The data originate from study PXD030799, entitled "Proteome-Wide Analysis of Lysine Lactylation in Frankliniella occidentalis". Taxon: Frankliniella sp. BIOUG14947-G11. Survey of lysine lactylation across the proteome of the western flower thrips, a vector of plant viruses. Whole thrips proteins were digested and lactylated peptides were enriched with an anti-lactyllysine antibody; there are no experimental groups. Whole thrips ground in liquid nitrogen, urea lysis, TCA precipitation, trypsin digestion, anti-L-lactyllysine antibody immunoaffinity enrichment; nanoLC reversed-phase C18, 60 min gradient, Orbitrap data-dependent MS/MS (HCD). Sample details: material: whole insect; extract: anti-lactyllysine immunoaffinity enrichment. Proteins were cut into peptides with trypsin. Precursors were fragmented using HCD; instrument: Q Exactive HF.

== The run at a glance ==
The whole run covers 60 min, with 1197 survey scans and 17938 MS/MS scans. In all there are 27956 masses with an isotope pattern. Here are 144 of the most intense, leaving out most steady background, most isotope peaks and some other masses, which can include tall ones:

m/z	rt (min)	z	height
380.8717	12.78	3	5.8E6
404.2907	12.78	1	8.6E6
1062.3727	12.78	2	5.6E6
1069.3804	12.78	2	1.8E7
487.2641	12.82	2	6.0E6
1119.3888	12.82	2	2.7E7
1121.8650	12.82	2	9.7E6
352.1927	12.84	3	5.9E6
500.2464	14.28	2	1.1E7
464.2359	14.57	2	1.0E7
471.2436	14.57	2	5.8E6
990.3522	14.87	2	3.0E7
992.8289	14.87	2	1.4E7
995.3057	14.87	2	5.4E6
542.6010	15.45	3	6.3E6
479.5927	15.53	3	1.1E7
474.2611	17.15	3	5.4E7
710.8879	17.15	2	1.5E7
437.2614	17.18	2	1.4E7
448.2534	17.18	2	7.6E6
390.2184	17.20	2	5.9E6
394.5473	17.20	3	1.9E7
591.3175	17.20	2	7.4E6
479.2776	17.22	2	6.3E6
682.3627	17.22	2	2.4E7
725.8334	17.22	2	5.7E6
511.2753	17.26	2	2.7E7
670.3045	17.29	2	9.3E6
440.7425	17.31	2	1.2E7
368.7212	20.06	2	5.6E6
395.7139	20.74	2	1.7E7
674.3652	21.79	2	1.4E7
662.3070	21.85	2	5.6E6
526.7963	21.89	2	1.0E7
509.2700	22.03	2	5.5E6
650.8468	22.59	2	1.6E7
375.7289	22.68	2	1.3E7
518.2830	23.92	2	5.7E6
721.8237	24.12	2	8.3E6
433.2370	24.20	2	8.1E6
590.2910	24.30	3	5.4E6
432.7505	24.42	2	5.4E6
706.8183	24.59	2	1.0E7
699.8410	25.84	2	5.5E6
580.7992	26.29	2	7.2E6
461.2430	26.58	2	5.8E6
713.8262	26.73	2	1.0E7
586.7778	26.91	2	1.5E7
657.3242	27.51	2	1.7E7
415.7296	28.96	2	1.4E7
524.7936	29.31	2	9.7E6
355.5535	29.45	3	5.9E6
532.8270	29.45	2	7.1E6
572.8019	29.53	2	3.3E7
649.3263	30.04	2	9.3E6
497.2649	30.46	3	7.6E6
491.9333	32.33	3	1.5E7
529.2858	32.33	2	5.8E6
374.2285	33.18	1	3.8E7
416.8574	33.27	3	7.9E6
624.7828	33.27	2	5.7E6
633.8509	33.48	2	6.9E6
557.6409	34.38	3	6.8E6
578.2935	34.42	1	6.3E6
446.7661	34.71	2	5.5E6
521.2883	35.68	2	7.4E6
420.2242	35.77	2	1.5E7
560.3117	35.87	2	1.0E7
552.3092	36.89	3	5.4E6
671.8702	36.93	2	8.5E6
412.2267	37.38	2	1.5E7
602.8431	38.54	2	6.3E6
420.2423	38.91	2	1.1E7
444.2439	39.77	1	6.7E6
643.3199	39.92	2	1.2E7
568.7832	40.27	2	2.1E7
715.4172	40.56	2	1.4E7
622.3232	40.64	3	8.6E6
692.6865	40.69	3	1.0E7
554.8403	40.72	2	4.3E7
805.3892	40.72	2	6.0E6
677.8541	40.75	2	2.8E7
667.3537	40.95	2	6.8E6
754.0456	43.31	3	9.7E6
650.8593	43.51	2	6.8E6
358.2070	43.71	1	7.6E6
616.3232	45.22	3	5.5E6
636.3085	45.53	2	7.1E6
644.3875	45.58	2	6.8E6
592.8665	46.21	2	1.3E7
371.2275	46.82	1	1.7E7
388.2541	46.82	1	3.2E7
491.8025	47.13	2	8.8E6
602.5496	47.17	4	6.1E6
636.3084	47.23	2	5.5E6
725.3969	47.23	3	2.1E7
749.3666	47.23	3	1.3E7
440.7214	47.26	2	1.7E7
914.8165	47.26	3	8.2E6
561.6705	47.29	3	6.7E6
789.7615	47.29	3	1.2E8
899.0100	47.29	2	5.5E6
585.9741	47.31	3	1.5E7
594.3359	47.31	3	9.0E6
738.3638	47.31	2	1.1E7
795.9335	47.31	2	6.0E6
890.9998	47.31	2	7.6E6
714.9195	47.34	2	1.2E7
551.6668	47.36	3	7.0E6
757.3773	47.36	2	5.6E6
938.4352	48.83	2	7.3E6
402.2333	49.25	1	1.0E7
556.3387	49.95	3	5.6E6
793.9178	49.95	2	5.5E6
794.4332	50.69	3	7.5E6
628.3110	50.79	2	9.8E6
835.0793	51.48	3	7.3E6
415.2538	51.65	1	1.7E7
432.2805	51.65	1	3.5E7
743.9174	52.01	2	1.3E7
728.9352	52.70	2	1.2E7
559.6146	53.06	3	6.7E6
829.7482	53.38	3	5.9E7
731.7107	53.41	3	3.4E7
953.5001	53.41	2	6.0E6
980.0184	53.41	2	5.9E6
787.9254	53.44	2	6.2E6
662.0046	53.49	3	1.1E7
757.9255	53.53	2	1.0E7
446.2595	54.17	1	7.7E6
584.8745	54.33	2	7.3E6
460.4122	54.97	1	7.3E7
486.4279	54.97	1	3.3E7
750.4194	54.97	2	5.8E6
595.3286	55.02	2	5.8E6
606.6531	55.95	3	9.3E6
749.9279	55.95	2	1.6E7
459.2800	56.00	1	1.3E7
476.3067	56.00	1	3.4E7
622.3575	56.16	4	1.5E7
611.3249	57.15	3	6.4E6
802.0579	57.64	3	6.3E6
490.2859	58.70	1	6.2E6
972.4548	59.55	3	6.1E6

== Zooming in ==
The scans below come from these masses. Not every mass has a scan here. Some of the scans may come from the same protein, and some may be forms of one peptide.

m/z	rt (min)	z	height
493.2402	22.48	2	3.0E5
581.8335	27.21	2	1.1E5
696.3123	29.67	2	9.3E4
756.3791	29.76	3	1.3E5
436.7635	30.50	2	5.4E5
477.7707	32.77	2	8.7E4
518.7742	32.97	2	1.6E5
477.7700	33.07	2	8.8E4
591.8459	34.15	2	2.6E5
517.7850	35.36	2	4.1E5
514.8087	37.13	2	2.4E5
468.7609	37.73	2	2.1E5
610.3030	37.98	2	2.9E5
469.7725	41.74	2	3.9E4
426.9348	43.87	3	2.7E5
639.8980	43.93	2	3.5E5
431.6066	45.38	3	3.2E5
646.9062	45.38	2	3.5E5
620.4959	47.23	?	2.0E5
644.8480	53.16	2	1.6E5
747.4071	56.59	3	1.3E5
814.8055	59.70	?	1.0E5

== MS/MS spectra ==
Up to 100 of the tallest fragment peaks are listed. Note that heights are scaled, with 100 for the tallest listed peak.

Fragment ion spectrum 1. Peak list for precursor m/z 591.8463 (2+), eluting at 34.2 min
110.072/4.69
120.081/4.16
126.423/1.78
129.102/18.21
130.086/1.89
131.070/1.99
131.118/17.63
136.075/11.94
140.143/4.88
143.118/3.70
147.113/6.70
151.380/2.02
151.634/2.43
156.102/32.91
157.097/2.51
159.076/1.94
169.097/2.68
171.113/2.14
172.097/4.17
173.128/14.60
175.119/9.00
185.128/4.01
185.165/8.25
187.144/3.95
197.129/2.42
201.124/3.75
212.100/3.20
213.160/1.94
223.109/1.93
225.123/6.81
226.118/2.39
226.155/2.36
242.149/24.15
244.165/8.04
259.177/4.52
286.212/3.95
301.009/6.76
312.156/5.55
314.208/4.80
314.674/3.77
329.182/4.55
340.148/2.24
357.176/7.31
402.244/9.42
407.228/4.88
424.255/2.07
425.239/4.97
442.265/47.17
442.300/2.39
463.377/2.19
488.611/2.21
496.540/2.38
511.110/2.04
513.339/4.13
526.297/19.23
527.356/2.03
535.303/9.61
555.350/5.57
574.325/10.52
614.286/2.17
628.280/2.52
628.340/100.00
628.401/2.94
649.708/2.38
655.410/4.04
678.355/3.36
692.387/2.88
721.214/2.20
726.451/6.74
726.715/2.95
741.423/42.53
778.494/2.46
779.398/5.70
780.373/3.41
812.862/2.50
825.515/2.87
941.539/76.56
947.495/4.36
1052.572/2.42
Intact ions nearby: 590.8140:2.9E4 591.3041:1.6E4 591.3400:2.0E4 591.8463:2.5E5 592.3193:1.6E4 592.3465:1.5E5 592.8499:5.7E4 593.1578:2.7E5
Interpreted peaks: 175.119 (y1) | 402.244 (y4) | 628.340 (y6) | 314.674 (y6 2+) | 741.423 (y7) | 941.539 (y8) | 535.303 (y9 2+) | 242.149 (b2) | 442.265 (b3) | 555.350 (b4) | 1052.572 (y9-NH3) | 526.297 (y9-H2O 2+) | 225.123 (b2-NH3) | 424.255 (b3-H2O) | 425.239 (b3-NH3) | 527.356 (a4) | 143.118 (int AV-CO) | 171.113 (int AV) | 286.212 (int K(+72.02)L-CO) | 314.208 (int K(+72.02)L) | 329.182 (int QK(+72.02)) | 357.176 (int EGAV)
Best hit: IQK(+72.02)LPEGAVR (confidence 0.90)
Source protein: UTP--glucose-1-phosphate uridylyltransferase (LOC113216006, A0A9C6XQA2, Frankliniella occidentalis)

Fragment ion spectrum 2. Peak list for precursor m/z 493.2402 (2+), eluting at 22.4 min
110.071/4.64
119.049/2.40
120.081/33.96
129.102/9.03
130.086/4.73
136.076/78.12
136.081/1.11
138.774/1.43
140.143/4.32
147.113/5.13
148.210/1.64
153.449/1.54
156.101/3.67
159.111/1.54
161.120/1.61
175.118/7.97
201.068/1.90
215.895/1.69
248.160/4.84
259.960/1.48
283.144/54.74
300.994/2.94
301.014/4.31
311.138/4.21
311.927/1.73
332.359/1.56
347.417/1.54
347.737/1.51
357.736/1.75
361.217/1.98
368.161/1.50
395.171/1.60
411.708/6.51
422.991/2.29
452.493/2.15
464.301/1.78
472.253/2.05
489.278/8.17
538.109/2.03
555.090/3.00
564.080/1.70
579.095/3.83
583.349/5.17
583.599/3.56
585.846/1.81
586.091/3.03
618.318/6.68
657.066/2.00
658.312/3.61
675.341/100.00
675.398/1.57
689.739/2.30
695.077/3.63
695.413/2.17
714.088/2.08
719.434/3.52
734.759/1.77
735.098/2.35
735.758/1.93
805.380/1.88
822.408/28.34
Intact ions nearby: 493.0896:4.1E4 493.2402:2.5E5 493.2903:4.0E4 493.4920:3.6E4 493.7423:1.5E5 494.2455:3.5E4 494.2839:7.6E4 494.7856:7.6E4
Interpreted peaks: 175.118 (y1) | 361.217 (y2) | 489.278 (y3) | 618.318 (y4) | 675.341 (y5) | 822.408 (y6) | 411.708 (y6 2+) | 311.138 (b2) | 368.161 (b3) | 472.253 (y3-NH3) | 658.312 (y5-NH3) | 805.380 (y6-NH3) | 283.144 (a2) | 120.081 (Imm-F) | 136.076 (Imm-Y)
Best hit: YFGEQK(+58.01)R (confidence 0.75)
Source protein: Cytochrome P450 4g15 (LOC113216048, A0A6J1TL31, Frankliniella occidentalis), if the peptide is right

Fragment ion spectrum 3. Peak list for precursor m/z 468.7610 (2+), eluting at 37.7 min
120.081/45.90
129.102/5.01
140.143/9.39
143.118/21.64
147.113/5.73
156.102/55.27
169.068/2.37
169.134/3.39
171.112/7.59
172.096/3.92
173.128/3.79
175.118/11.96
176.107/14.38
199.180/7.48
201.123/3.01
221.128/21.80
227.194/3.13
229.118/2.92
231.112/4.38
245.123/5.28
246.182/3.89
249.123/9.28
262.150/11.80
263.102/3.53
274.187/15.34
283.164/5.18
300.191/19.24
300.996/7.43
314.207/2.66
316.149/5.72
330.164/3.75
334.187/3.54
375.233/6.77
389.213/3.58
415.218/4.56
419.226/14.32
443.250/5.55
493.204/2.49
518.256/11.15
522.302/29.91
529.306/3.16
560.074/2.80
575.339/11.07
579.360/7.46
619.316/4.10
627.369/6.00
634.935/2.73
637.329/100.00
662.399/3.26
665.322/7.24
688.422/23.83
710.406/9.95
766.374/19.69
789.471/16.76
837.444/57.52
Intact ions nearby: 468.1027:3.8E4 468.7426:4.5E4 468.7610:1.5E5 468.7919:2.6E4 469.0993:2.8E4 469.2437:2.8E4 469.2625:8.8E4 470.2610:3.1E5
Interpreted peaks: 175.118 (y1) | 262.150 (y2) | 375.233 (y3) | 522.302 (y4) | 637.329 (y5) | 837.444 (y6) | 419.226 (y6 2+) | 300.191 (b2) | 415.218 (b3) | 245.123 (y2-NH3) | 619.316 (y5-H2O) | 283.164 (b2-NH3) | 173.128 (int LS-CO) | 201.123 (int LS) | 263.102 (int DF) | 316.149 (int K(+72.02)D) | 120.081 (Imm-F)
Best hit: VK(+72.02)DFLSR (confidence 0.90)
Source protein: UTP--glucose-1-phosphate uridylyltransferase (LOC113216006, A0A9C6XQA2, Frankliniella occidentalis)

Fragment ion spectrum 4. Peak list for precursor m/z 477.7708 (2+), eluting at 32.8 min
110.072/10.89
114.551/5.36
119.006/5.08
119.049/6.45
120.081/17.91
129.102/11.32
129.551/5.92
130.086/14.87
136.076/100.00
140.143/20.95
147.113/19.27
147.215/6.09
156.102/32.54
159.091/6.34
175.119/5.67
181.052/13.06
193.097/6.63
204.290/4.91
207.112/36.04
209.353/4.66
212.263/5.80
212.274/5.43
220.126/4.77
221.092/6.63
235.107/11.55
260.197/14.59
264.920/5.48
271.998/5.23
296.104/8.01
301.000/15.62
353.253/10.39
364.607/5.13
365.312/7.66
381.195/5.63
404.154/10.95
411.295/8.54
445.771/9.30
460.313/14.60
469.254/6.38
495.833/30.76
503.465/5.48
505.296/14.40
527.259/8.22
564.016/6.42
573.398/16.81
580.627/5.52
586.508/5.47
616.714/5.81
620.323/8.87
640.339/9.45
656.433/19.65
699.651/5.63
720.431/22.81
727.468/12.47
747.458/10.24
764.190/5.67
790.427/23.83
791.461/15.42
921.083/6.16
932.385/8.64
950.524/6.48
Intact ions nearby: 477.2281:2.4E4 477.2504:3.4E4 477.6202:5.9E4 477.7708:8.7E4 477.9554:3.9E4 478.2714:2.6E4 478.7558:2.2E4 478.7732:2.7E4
Interpreted peaks: 147.113 (y1) | 260.197 (y2) | 460.313 (y3) | 573.398 (y4) | 720.431 (y5) | 791.461 (y6) | 235.107 (b2) | 129.102 (y1-H2O) | 130.086 (y1-NH3) | 656.433 (y5-CH4SO) | 727.468 (y6-CH4SO) | 207.112 (a2) | 445.771 (p-CH4SO 2+) | 469.254 (p-NH3 2+) | 136.076 (Imm-Y)
Best hit: YAM(+15.99)LK(+72.02)LK (confidence 0.90)
Source protein: Cytochrome P450 4g15 (LOC113216048, A0A6J1TL31, Frankliniella occidentalis)

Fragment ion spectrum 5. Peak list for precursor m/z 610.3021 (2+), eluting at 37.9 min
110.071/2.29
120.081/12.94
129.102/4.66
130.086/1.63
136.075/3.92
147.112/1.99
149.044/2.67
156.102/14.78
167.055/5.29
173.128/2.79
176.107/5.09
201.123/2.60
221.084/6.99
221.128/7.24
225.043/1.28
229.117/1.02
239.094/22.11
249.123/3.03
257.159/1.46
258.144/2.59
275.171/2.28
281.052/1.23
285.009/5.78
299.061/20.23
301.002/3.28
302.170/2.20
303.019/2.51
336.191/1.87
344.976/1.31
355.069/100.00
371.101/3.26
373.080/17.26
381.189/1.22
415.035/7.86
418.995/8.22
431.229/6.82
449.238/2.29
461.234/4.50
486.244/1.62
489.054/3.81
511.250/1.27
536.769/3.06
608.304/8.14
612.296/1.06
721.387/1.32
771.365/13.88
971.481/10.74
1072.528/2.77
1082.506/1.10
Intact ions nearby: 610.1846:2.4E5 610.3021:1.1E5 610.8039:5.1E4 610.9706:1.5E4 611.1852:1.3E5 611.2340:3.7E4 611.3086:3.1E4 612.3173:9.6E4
Interpreted peaks: 147.112 (y1) | 275.171 (y2) | 461.234 (y4) | 608.304 (y5) | 771.365 (y6) | 971.481 (y7) | 486.244 (y7 2+) | 1072.528 (y8) | 536.769 (y8 2+) | 249.123 (b2) | 449.238 (b3) | 612.296 (b4) | 129.102 (y1-H2O) | 130.086 (y1-NH3) | 257.159 (y2-H2O) | 258.144 (y2-NH3) | 431.229 (b3-H2O) | 221.128 (a2) | 511.250 (int K(+72.02)YF) | 120.081 (Imm-F) | 136.075 (Imm-Y)
Best hit: FTK(+72.02)YFGEQK (confidence 0.90)
Source protein: Cytochrome P450 4g15 (LOC113216048, A0A6J1TL31, Frankliniella occidentalis)

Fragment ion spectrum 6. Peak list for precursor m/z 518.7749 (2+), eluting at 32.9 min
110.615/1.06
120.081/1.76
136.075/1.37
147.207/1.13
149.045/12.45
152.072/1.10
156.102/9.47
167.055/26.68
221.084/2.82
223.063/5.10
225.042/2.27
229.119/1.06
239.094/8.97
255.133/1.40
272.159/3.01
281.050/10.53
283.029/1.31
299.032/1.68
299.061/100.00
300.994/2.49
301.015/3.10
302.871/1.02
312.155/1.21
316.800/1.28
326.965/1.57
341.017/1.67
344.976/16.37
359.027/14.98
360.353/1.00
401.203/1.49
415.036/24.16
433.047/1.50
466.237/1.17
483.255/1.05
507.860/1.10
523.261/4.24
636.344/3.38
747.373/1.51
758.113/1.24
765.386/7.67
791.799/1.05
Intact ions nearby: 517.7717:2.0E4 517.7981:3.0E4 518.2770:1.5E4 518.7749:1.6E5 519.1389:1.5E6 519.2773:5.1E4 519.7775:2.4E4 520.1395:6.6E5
Interpreted peaks: 466.237 (y4) | 523.261 (y5) | 636.344 (y6) | 765.386 (y7) | 483.255 (y8 2+) | 272.159 (b2) | 401.203 (b3) | 747.373 (y7-H2O) | 255.133 (b2-NH3) | 120.081 (Imm-F)
Best hit: AK(+72.02)ELGGFSR (confidence 0.40)
Source protein: UTP--glucose-1-phosphate uridylyltransferase (LOC113216006, A0A9C6XQA2, Frankliniella occidentalis), if the peptide is right

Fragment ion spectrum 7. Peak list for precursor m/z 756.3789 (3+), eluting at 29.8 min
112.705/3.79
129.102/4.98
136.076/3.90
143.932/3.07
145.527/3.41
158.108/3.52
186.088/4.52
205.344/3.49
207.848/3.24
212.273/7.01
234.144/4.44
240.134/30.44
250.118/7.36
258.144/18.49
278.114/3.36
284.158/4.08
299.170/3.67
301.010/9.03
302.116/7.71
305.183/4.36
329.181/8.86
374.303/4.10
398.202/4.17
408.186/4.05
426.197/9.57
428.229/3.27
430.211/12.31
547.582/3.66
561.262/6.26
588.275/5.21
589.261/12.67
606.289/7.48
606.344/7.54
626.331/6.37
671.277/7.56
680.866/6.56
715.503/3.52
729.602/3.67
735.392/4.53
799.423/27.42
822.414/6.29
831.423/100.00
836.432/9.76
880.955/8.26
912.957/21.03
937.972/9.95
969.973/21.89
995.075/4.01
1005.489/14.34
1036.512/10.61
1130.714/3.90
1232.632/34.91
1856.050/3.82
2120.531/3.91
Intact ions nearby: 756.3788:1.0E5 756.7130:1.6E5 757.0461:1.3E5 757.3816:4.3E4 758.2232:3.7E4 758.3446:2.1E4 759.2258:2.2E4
Interpreted peaks: 234.144 (y2) | 305.183 (y3) | 606.344 (y5) | 735.392 (y6) | 836.432 (y7) | 1036.512 (y9) | 1232.632 (y11) | 680.866 (y12 2+) | 831.423 (y15 2+) | 912.957 (y16 2+) | 969.973 (y17 2+) | 1005.489 (y18 2+) | 258.144 (b3) | 329.181 (b4) | 606.289 (b6) | 129.102 (y1-H2O) | 799.423 (y15-CH4SO 2+) | 822.414 (y15-H2O 2+) | 880.955 (y16-CH4SO 2+) | 937.972 (y17-CH4SO 2+) | 240.134 (b3-H2O) | 426.197 (b5-NH3) | 588.275 (b6-H2O) | 589.261 (b6-NH3) | 186.088 (int AN) | 250.118 (int NY-CO) | 278.114 (int NY) | 299.170 (int LAN) | 302.116 (int PGM(+15.99)) | 430.211 (int PGM(+15.99)K) | 626.331 (int PGM(+15.99)KPV) | 136.076 (Imm-Y)
Best hit: GSLANYPGM(+15.99)KPVAETETK(+72.02)ASK (confidence 0.80)
Source protein: Cytochrome P450 4g15 (LOC113216048, A0A6J1TL31, Frankliniella occidentalis), if the peptide is right

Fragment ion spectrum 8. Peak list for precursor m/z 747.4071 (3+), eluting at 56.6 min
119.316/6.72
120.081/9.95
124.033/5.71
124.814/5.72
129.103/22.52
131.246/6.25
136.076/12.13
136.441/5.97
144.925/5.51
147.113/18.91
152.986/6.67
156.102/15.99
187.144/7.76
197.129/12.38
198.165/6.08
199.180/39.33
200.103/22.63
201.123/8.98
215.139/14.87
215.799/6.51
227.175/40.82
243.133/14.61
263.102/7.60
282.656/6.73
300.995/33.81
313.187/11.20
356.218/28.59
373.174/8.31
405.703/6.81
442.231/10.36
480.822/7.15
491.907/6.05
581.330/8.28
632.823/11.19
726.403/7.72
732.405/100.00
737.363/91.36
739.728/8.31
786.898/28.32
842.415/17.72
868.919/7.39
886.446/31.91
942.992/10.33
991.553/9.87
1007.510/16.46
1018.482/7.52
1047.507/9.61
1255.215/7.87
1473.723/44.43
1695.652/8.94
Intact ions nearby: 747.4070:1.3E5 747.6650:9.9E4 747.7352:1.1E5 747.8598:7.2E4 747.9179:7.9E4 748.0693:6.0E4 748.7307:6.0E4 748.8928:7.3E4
Interpreted peaks: 147.113 (y1) | 581.330 (y5) | 1047.507 (y9) | 1473.723 (y12) | 737.363 (y12 2+) | 786.898 (y13 2+) | 886.446 (y15 2+) | 942.992 (y16 2+) | 1007.510 (y17 2+) | 227.175 (b2) | 356.218 (b3) | 129.103 (y1-H2O) | 282.656 (y5-NH3 2+) | 842.415 (y14-NH3 2+) | 199.180 (a2) | 197.129 (int VP) | 200.103 (int AQ) | 215.139 (int LE-CO) | 243.133 (int LE) | 263.102 (int DF) | 313.187 (int IAQ) | 442.231 (int EIAQ) | 120.081 (Imm-F)
Best hit: LLEIAQVPK(+72.02)EHVDDFTSVK (confidence 0.40)
Source protein: UTP--glucose-1-phosphate uridylyltransferase (LOC113216006, A0A9C6XQA2, Frankliniella occidentalis), if the peptide is right

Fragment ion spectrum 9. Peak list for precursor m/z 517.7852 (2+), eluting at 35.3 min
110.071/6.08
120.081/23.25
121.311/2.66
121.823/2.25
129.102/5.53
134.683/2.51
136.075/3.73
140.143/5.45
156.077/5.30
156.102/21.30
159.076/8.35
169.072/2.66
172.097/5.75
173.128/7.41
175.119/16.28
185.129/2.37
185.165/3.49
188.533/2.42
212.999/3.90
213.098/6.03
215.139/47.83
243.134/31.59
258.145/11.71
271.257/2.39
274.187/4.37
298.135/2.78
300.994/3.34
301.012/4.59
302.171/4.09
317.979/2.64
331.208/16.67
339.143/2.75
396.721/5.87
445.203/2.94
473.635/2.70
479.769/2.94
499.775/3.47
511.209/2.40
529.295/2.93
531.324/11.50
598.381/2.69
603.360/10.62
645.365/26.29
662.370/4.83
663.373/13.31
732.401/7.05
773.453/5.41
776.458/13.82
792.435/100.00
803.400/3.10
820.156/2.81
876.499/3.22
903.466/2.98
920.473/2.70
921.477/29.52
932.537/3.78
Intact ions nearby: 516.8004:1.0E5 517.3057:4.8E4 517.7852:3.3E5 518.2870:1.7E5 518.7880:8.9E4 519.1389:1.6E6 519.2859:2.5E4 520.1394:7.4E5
Interpreted peaks: 175.119 (y1) | 274.187 (y2) | 331.208 (y3) | 531.324 (y4) | 645.365 (y5) | 792.435 (y6) | 396.721 (y6 2+) | 921.477 (y7) | 243.134 (b2) | 903.466 (y7-H2O) | 215.139 (a2) | 258.145 (int K(+72.02)G) | 120.081 (Imm-F)
Best hit: LEFNK(+72.02)GVR (confidence 0.90)
Source protein: Cytochrome P450 4g15 (LOC113216048, A0A6J1TL31, Frankliniella occidentalis)

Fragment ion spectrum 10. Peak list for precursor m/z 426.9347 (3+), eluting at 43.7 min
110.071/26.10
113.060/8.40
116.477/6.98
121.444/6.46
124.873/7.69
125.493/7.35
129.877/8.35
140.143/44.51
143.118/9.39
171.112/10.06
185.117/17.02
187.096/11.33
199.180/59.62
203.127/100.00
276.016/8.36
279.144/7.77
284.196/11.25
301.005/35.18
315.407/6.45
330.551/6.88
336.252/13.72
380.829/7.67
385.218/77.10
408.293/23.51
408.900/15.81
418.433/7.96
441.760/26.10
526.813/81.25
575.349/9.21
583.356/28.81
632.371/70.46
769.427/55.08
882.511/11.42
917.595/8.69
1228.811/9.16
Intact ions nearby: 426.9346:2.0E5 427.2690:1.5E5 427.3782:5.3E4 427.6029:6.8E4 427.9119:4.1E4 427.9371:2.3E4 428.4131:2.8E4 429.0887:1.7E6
Interpreted peaks: 575.349 (y4) | 632.371 (y5) | 769.427 (y6) | 385.218 (y6 2+) | 882.511 (y7) | 441.760 (y7 2+) | 526.813 (y9 2+) | 583.356 (y10 2+) | 284.196 (b3) | 199.180 (a2) | 143.118 (int LG-CO) | 171.112 (int LG) | 110.071 (Imm-H)
Best hit: LLGIIHGLTK(+58.01)R (confidence 0.70)
Source protein: Cytochrome P450 4g15 (LOC113216048, A0A6J1TL31, Frankliniella occidentalis), if the peptide is right

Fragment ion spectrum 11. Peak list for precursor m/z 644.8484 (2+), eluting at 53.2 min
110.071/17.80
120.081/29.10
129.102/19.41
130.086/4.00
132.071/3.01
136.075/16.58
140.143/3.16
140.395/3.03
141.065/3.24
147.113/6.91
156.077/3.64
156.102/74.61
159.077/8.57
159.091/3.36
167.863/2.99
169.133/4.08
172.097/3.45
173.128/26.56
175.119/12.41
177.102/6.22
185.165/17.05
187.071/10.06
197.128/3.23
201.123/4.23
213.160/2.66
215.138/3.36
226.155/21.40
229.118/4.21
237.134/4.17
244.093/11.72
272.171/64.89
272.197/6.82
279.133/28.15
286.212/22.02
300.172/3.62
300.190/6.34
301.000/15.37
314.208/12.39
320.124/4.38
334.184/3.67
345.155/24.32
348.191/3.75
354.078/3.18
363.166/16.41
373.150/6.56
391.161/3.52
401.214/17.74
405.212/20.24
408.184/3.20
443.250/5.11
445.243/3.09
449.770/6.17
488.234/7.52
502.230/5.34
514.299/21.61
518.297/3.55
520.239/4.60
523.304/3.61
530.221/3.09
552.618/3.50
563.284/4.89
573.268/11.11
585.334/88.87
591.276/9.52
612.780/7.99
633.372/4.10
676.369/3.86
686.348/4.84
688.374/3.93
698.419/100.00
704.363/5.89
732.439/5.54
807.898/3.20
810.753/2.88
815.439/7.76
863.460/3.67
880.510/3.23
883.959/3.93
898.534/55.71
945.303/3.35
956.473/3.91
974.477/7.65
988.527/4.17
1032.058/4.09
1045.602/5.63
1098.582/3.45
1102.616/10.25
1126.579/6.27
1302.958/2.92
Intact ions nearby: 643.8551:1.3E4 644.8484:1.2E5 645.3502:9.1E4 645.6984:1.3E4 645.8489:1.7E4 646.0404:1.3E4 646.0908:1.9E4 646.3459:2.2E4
Interpreted peaks: 175.119 (y1) | 272.171 (y2) | 401.214 (y3) | 514.299 (y4) | 585.334 (y5) | 698.419 (y6) | 898.534 (y7) | 449.770 (y7 2+) | 1045.602 (y8) | 523.304 (y8 2+) | 1102.616 (y9) | 187.071 (b2) | 244.093 (b3) | 391.161 (b4) | 591.276 (b5) | 704.363 (b6) | 373.150 (b4-H2O) | 573.268 (b5-H2O) | 686.348 (b6-H2O) | 159.077 (a2) | 363.166 (a4) | 563.284 (a5) | 676.369 (a6) | 286.212 (int K(+72.02)I-CO) | 314.208 (int K(+72.02)I) | 320.124 (int DGF) | 348.191 (int FK(+72.02)) | 405.212 (int GFK(+72.02)) | 518.297 (int GFK(+72.02)I) | 520.239 (int DGFK(+72.02)) | 120.081 (Imm-F)
Best hit: ADGFK(+72.02)IALEPR (confidence 0.90)
Source protein: Cytochrome P450 4g15 (LOC113216048, A0A6J1TL31, Frankliniella occidentalis)

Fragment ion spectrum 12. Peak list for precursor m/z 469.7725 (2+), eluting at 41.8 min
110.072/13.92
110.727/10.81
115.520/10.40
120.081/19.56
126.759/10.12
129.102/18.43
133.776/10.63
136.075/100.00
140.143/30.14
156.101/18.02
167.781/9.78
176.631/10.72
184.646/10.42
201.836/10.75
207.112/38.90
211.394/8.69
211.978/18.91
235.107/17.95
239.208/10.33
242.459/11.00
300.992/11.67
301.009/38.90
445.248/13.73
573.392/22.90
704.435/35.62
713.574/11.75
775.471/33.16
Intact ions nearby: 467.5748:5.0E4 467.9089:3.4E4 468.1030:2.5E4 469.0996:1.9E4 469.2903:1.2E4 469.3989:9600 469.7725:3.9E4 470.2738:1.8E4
Relative to scan 4, the neutral mass is about 16.00 Da lighter. Recurring here: scan 4's b2 and y4. Moved by the same mass: that scan's y5 to 704.435, y6 to 775.471.
Interpreted peaks: 573.392 (y4) | 704.435 (y5) | 775.471 (y6) | 235.107 (b2) | 129.102 (y1-H2O) | 207.112 (a2) | 445.248 (int MLK(+72.02)) | 136.075 (Imm-Y)
Best hit: YAMLK(+72.02)LK (confidence 0.70); else YAMLKLK(+72.02) (confidence 0.05)
Source protein: Cytochrome P450 4g15 (LOC113216048, A0A6J1TL31, Frankliniella occidentalis), if the peptide is right

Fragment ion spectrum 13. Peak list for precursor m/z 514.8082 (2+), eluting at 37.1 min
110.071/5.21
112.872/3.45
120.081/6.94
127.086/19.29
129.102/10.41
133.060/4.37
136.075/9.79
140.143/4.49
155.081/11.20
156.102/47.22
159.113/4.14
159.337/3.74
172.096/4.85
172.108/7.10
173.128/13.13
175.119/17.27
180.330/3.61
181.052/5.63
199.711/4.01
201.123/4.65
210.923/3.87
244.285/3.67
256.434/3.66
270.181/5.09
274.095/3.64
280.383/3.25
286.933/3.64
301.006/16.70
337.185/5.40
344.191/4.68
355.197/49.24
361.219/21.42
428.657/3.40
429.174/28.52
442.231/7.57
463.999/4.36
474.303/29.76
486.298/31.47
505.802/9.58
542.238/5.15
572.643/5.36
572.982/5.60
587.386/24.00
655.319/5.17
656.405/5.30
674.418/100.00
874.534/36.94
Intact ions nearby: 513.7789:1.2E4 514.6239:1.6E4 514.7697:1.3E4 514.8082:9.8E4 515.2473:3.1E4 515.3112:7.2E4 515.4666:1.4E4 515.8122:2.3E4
Interpreted peaks: 175.119 (y1) | 361.219 (y3) | 474.303 (y4) | 587.386 (y5) | 674.418 (y6) | 874.534 (y7) | 486.298 (y8 2+) | 155.081 (b2) | 355.197 (b3) | 442.231 (b4) | 344.191 (y3-NH3) | 656.405 (y6-H2O) | 337.185 (b3-H2O) | 127.086 (a2) | 505.802 (p-H2O 2+) | 173.128 (int SI-CO) | 201.123 (int SI)
Best hit: GPK(+72.02)SIISVR (confidence 0.90)
Source protein: UTP--glucose-1-phosphate uridylyltransferase (LOC113216006, A0A9C6XQA2, Frankliniella occidentalis)

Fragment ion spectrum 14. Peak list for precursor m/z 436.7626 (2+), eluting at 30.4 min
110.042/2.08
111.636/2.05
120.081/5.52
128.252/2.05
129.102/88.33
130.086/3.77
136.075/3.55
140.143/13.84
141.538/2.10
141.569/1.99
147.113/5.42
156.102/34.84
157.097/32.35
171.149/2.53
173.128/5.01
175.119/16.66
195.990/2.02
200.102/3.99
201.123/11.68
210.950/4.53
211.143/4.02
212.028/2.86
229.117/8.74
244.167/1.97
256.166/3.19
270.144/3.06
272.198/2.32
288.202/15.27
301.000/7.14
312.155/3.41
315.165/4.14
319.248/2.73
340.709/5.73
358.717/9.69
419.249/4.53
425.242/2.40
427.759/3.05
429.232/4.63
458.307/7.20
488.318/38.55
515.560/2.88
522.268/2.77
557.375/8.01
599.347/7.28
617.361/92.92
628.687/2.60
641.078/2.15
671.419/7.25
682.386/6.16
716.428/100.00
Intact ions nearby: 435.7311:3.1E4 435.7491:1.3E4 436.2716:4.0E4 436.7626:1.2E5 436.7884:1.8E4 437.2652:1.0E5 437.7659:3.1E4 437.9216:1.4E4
Interpreted peaks: 175.119 (y1) | 288.202 (y2) | 488.318 (y3) | 617.361 (y4) | 716.428 (y5) | 358.717 (y5 2+) | 157.097 (b2) | 256.166 (b3) | 599.347 (y4-H2O) | 129.102 (a2) | 427.759 (p-H2O 2+) | 201.123 (int VE-CO) | 229.117 (int VE) | 429.232 (int VEK(+72.02))
Best hit: GVVEK(+72.02)LR (confidence 0.75)
Source protein: Cytochrome P450 4g15 (LOC113216048, A0A6J1TL31, Frankliniella occidentalis), if the peptide is right

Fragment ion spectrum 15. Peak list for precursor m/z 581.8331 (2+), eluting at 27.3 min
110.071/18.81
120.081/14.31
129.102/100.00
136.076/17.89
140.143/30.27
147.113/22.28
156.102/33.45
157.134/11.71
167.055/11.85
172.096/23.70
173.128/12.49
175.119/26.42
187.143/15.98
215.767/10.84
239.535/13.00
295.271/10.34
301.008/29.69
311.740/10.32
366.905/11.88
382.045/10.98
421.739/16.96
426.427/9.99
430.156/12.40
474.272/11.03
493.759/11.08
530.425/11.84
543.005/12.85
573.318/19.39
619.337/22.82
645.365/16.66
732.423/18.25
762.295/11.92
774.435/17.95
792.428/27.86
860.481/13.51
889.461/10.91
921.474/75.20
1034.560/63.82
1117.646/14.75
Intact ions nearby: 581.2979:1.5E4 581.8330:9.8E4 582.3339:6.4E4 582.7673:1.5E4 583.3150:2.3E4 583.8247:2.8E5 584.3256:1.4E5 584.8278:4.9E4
Compared with scan 9, this peptide measures about 128.10 Da heavier. Shared peaks include scan 9's y1, y5, y6 and y7.
Interpreted peaks: 175.119 (y1) | 645.365 (y5) | 792.428 (y6) | 921.474 (y7) | 1034.560 (y8) | 889.461 (b7) | 573.318 (p-NH3 2+) | 120.081 (Imm-F)
Best hit: KLEFNK(+72.02)GVR (confidence 0.75)
Source protein: Cytochrome P450 4g15 (LOC113216048, A0A6J1TL31, Frankliniella occidentalis), if the peptide is right

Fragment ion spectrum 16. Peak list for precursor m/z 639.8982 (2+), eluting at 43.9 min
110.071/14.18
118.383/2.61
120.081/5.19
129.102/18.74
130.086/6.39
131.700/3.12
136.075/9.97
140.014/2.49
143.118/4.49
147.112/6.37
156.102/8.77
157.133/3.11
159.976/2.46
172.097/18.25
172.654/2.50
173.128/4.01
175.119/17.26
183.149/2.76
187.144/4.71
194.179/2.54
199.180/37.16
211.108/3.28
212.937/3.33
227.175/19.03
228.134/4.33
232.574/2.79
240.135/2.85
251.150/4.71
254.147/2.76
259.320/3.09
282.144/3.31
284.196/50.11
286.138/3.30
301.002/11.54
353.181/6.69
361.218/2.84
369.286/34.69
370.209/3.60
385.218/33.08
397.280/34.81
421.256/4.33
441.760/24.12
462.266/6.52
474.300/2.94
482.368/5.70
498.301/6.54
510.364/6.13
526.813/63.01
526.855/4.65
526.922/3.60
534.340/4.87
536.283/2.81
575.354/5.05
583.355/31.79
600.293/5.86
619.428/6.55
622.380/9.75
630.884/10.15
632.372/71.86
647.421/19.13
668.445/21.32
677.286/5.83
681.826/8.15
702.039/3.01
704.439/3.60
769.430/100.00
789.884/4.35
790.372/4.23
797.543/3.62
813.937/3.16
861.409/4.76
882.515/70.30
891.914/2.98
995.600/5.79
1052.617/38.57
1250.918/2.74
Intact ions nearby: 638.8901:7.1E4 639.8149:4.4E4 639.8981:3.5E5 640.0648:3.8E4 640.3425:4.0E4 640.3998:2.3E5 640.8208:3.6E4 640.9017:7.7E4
Interpreted peaks: 175.119 (y1) | 361.218 (y2) | 462.266 (y3) | 575.354 (y4) | 632.372 (y5) | 769.430 (y6) | 385.218 (y6 2+) | 882.515 (y7) | 441.760 (y7 2+) | 995.600 (y8) | 498.301 (y8 2+) | 1052.617 (y9) | 526.813 (y9 2+) | 583.355 (y10 2+) | 227.175 (b2) | 284.196 (b3) | 397.280 (b4) | 510.364 (b5) | 647.421 (b6) | 704.439 (b7) | 199.180 (a2) | 369.286 (a4) | 482.368 (a5) | 619.428 (a6) | 251.150 (int IH) | 421.256 (int GIIH) | 110.071 (Imm-H)
Best hit: LLGIIHGLTK(+58.01)R (confidence 0.75)
Source protein: Cytochrome P450 4g15 (LOC113216048, A0A6J1TL31, Frankliniella occidentalis), if the peptide is right

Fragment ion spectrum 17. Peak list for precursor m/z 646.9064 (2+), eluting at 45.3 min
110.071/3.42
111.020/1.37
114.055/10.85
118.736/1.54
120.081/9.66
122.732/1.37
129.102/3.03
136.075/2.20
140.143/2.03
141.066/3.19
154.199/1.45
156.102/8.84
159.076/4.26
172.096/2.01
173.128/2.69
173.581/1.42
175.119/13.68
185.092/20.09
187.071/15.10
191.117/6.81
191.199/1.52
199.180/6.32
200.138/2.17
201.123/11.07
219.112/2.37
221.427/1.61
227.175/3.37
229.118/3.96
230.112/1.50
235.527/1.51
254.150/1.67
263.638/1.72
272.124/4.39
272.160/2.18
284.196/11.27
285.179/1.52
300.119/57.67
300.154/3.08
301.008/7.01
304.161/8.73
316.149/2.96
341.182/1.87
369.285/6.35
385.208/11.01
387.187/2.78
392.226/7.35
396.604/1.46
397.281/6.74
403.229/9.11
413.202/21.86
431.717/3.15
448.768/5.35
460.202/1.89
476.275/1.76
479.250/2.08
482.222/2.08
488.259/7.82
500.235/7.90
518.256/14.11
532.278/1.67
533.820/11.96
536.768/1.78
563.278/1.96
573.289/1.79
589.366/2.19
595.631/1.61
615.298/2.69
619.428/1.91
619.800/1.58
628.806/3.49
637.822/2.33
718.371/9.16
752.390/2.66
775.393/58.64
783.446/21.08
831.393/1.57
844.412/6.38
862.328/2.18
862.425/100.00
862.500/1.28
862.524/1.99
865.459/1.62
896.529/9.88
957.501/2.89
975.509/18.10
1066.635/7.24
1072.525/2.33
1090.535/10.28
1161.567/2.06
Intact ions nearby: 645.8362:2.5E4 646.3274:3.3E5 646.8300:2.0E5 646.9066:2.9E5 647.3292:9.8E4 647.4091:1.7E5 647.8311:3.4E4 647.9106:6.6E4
Interpreted peaks: 175.119 (y1) | 589.366 (y4) | 783.446 (y6) | 392.226 (y6 2+) | 896.529 (y7) | 448.768 (y7 2+) | 1066.635 (y9) | 533.820 (y9 2+) | 227.175 (b2) | 284.196 (b3) | 397.281 (b4) | 199.180 (a2) | 369.285 (a4) | 110.071 (Imm-H)
Best hit: LLGIIHGLTK(+72.02)R (confidence 0.85)
Source protein: Cytochrome P450 4g15 (LOC113216048, A0A6J1TL31, Frankliniella occidentalis)

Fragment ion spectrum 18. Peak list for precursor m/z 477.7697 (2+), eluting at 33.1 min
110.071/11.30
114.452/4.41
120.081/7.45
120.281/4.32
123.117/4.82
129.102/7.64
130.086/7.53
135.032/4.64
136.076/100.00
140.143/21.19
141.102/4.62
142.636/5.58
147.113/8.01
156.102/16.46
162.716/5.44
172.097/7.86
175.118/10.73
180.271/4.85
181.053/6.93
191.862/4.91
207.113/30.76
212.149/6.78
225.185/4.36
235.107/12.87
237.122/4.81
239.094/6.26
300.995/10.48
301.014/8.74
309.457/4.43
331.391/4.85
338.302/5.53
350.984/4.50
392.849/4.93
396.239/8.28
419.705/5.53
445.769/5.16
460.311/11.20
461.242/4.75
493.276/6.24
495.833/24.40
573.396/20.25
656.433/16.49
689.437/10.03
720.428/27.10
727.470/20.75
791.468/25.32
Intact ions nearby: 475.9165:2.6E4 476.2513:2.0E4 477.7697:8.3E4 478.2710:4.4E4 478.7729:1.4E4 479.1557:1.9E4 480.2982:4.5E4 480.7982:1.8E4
Same precursor as scan 4 and at about the same time. Recurring here: that scan's b2, y1, y3, y4, y5 and y6.
Interpreted peaks: 147.113 (y1) | 460.311 (y3) | 573.396 (y4) | 720.428 (y5) | 791.468 (y6) | 396.239 (y6 2+) | 235.107 (b2) | 129.102 (y1-H2O) | 130.086 (y1-NH3) | 656.433 (y5-CH4SO) | 727.470 (y6-CH4SO) | 207.113 (a2) | 445.769 (p-CH4SO 2+) | 461.242 (int M(+15.99)LK(+72.02)) | 136.076 (Imm-Y)
Best hit: YAM(+15.99)LK(+72.02)LK (confidence 0.90)
Source protein: Cytochrome P450 4g15 (LOC113216048, A0A6J1TL31, Frankliniella occidentalis)

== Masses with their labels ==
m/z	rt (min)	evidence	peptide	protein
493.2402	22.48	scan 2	YFGEQK(+58.01)R (uncertain)	Cytochrome P450 4g15 (A0A6J1TL31), if the peptide is right
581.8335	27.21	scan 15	KLEFNK(+72.02)GVR (uncertain)	Cytochrome P450 4g15 (A0A6J1TL31), if the peptide is right
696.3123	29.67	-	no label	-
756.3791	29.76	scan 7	GSLANYPGM(+15.99)KPVAETETK(+72.02)ASK (uncertain)	Cytochrome P450 4g15 (A0A6J1TL31), if the peptide is right
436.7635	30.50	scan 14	GVVEK(+72.02)LR (uncertain)	Cytochrome P450 4g15 (A0A6J1TL31), if the peptide is right
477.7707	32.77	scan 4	YAM(+15.99)LK(+72.02)LK	Cytochrome P450 4g15 (A0A6J1TL31)
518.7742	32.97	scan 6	AK(+72.02)ELGGFSR (only a guess)	UTP--glucose-1-phosphate uridylyltransferase (A0A9C6XQA2), if the peptide is right
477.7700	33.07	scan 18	YAM(+15.99)LK(+72.02)LK	Cytochrome P450 4g15 (A0A6J1TL31)
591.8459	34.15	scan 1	IQK(+72.02)LPEGAVR	UTP--glucose-1-phosphate uridylyltransferase (A0A9C6XQA2)
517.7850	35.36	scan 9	LEFNK(+72.02)GVR	Cytochrome P450 4g15 (A0A6J1TL31)
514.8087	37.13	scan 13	GPK(+72.02)SIISVR	UTP--glucose-1-phosphate uridylyltransferase (A0A9C6XQA2)
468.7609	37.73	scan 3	VK(+72.02)DFLSR	UTP--glucose-1-phosphate uridylyltransferase (A0A9C6XQA2)
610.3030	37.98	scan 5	FTK(+72.02)YFGEQK	Cytochrome P450 4g15 (A0A6J1TL31)
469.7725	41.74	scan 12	YAMLK(+72.02)LK (uncertain)	Cytochrome P450 4g15 (A0A6J1TL31), if the peptide is right
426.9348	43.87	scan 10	LLGIIHGLTK(+58.01)R (uncertain)	Cytochrome P450 4g15 (A0A6J1TL31), if the peptide is right
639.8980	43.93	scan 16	LLGIIHGLTK(+58.01)R (uncertain)	Cytochrome P450 4g15 (A0A6J1TL31), if the peptide is right
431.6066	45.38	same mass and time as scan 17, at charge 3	LLGIIHGLTK(+72.02)R	Cytochrome P450 4g15 (A0A6J1TL31)
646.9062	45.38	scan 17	LLGIIHGLTK(+72.02)R	Cytochrome P450 4g15 (A0A6J1TL31)
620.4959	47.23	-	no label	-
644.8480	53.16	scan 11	ADGFK(+72.02)IALEPR	Cytochrome P450 4g15 (A0A6J1TL31)
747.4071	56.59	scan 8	LLEIAQVPK(+72.02)EHVDDFTSVK (only a guess)	UTP--glucose-1-phosphate uridylyltransferase (A0A9C6XQA2), if the peptide is right
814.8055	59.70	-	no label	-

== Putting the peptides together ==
- Scans 1, 3 and 13: 3 peptides of UTP--glucose-1-phosphate uridylyltransferase (LOC113216006, A0A9C6XQA2, Frankliniella occidentalis). These scans cover residues 81-90, 127-135 and 440-446 of its 509 residues. Scans 6 and 8 may belong here too.
- Scans 4, 5, 9, 11, 17 and 18: 5 peptides of Cytochrome P450 4g15 (LOC113216048, A0A6J1TL31, Frankliniella occidentalis). These scans cover residues 236-244, 246-256, 263-270, 502-508 and 540-550 of its 567 residues. Scans 2, 7, 10, 12, 14, 15 and 16 may belong here too.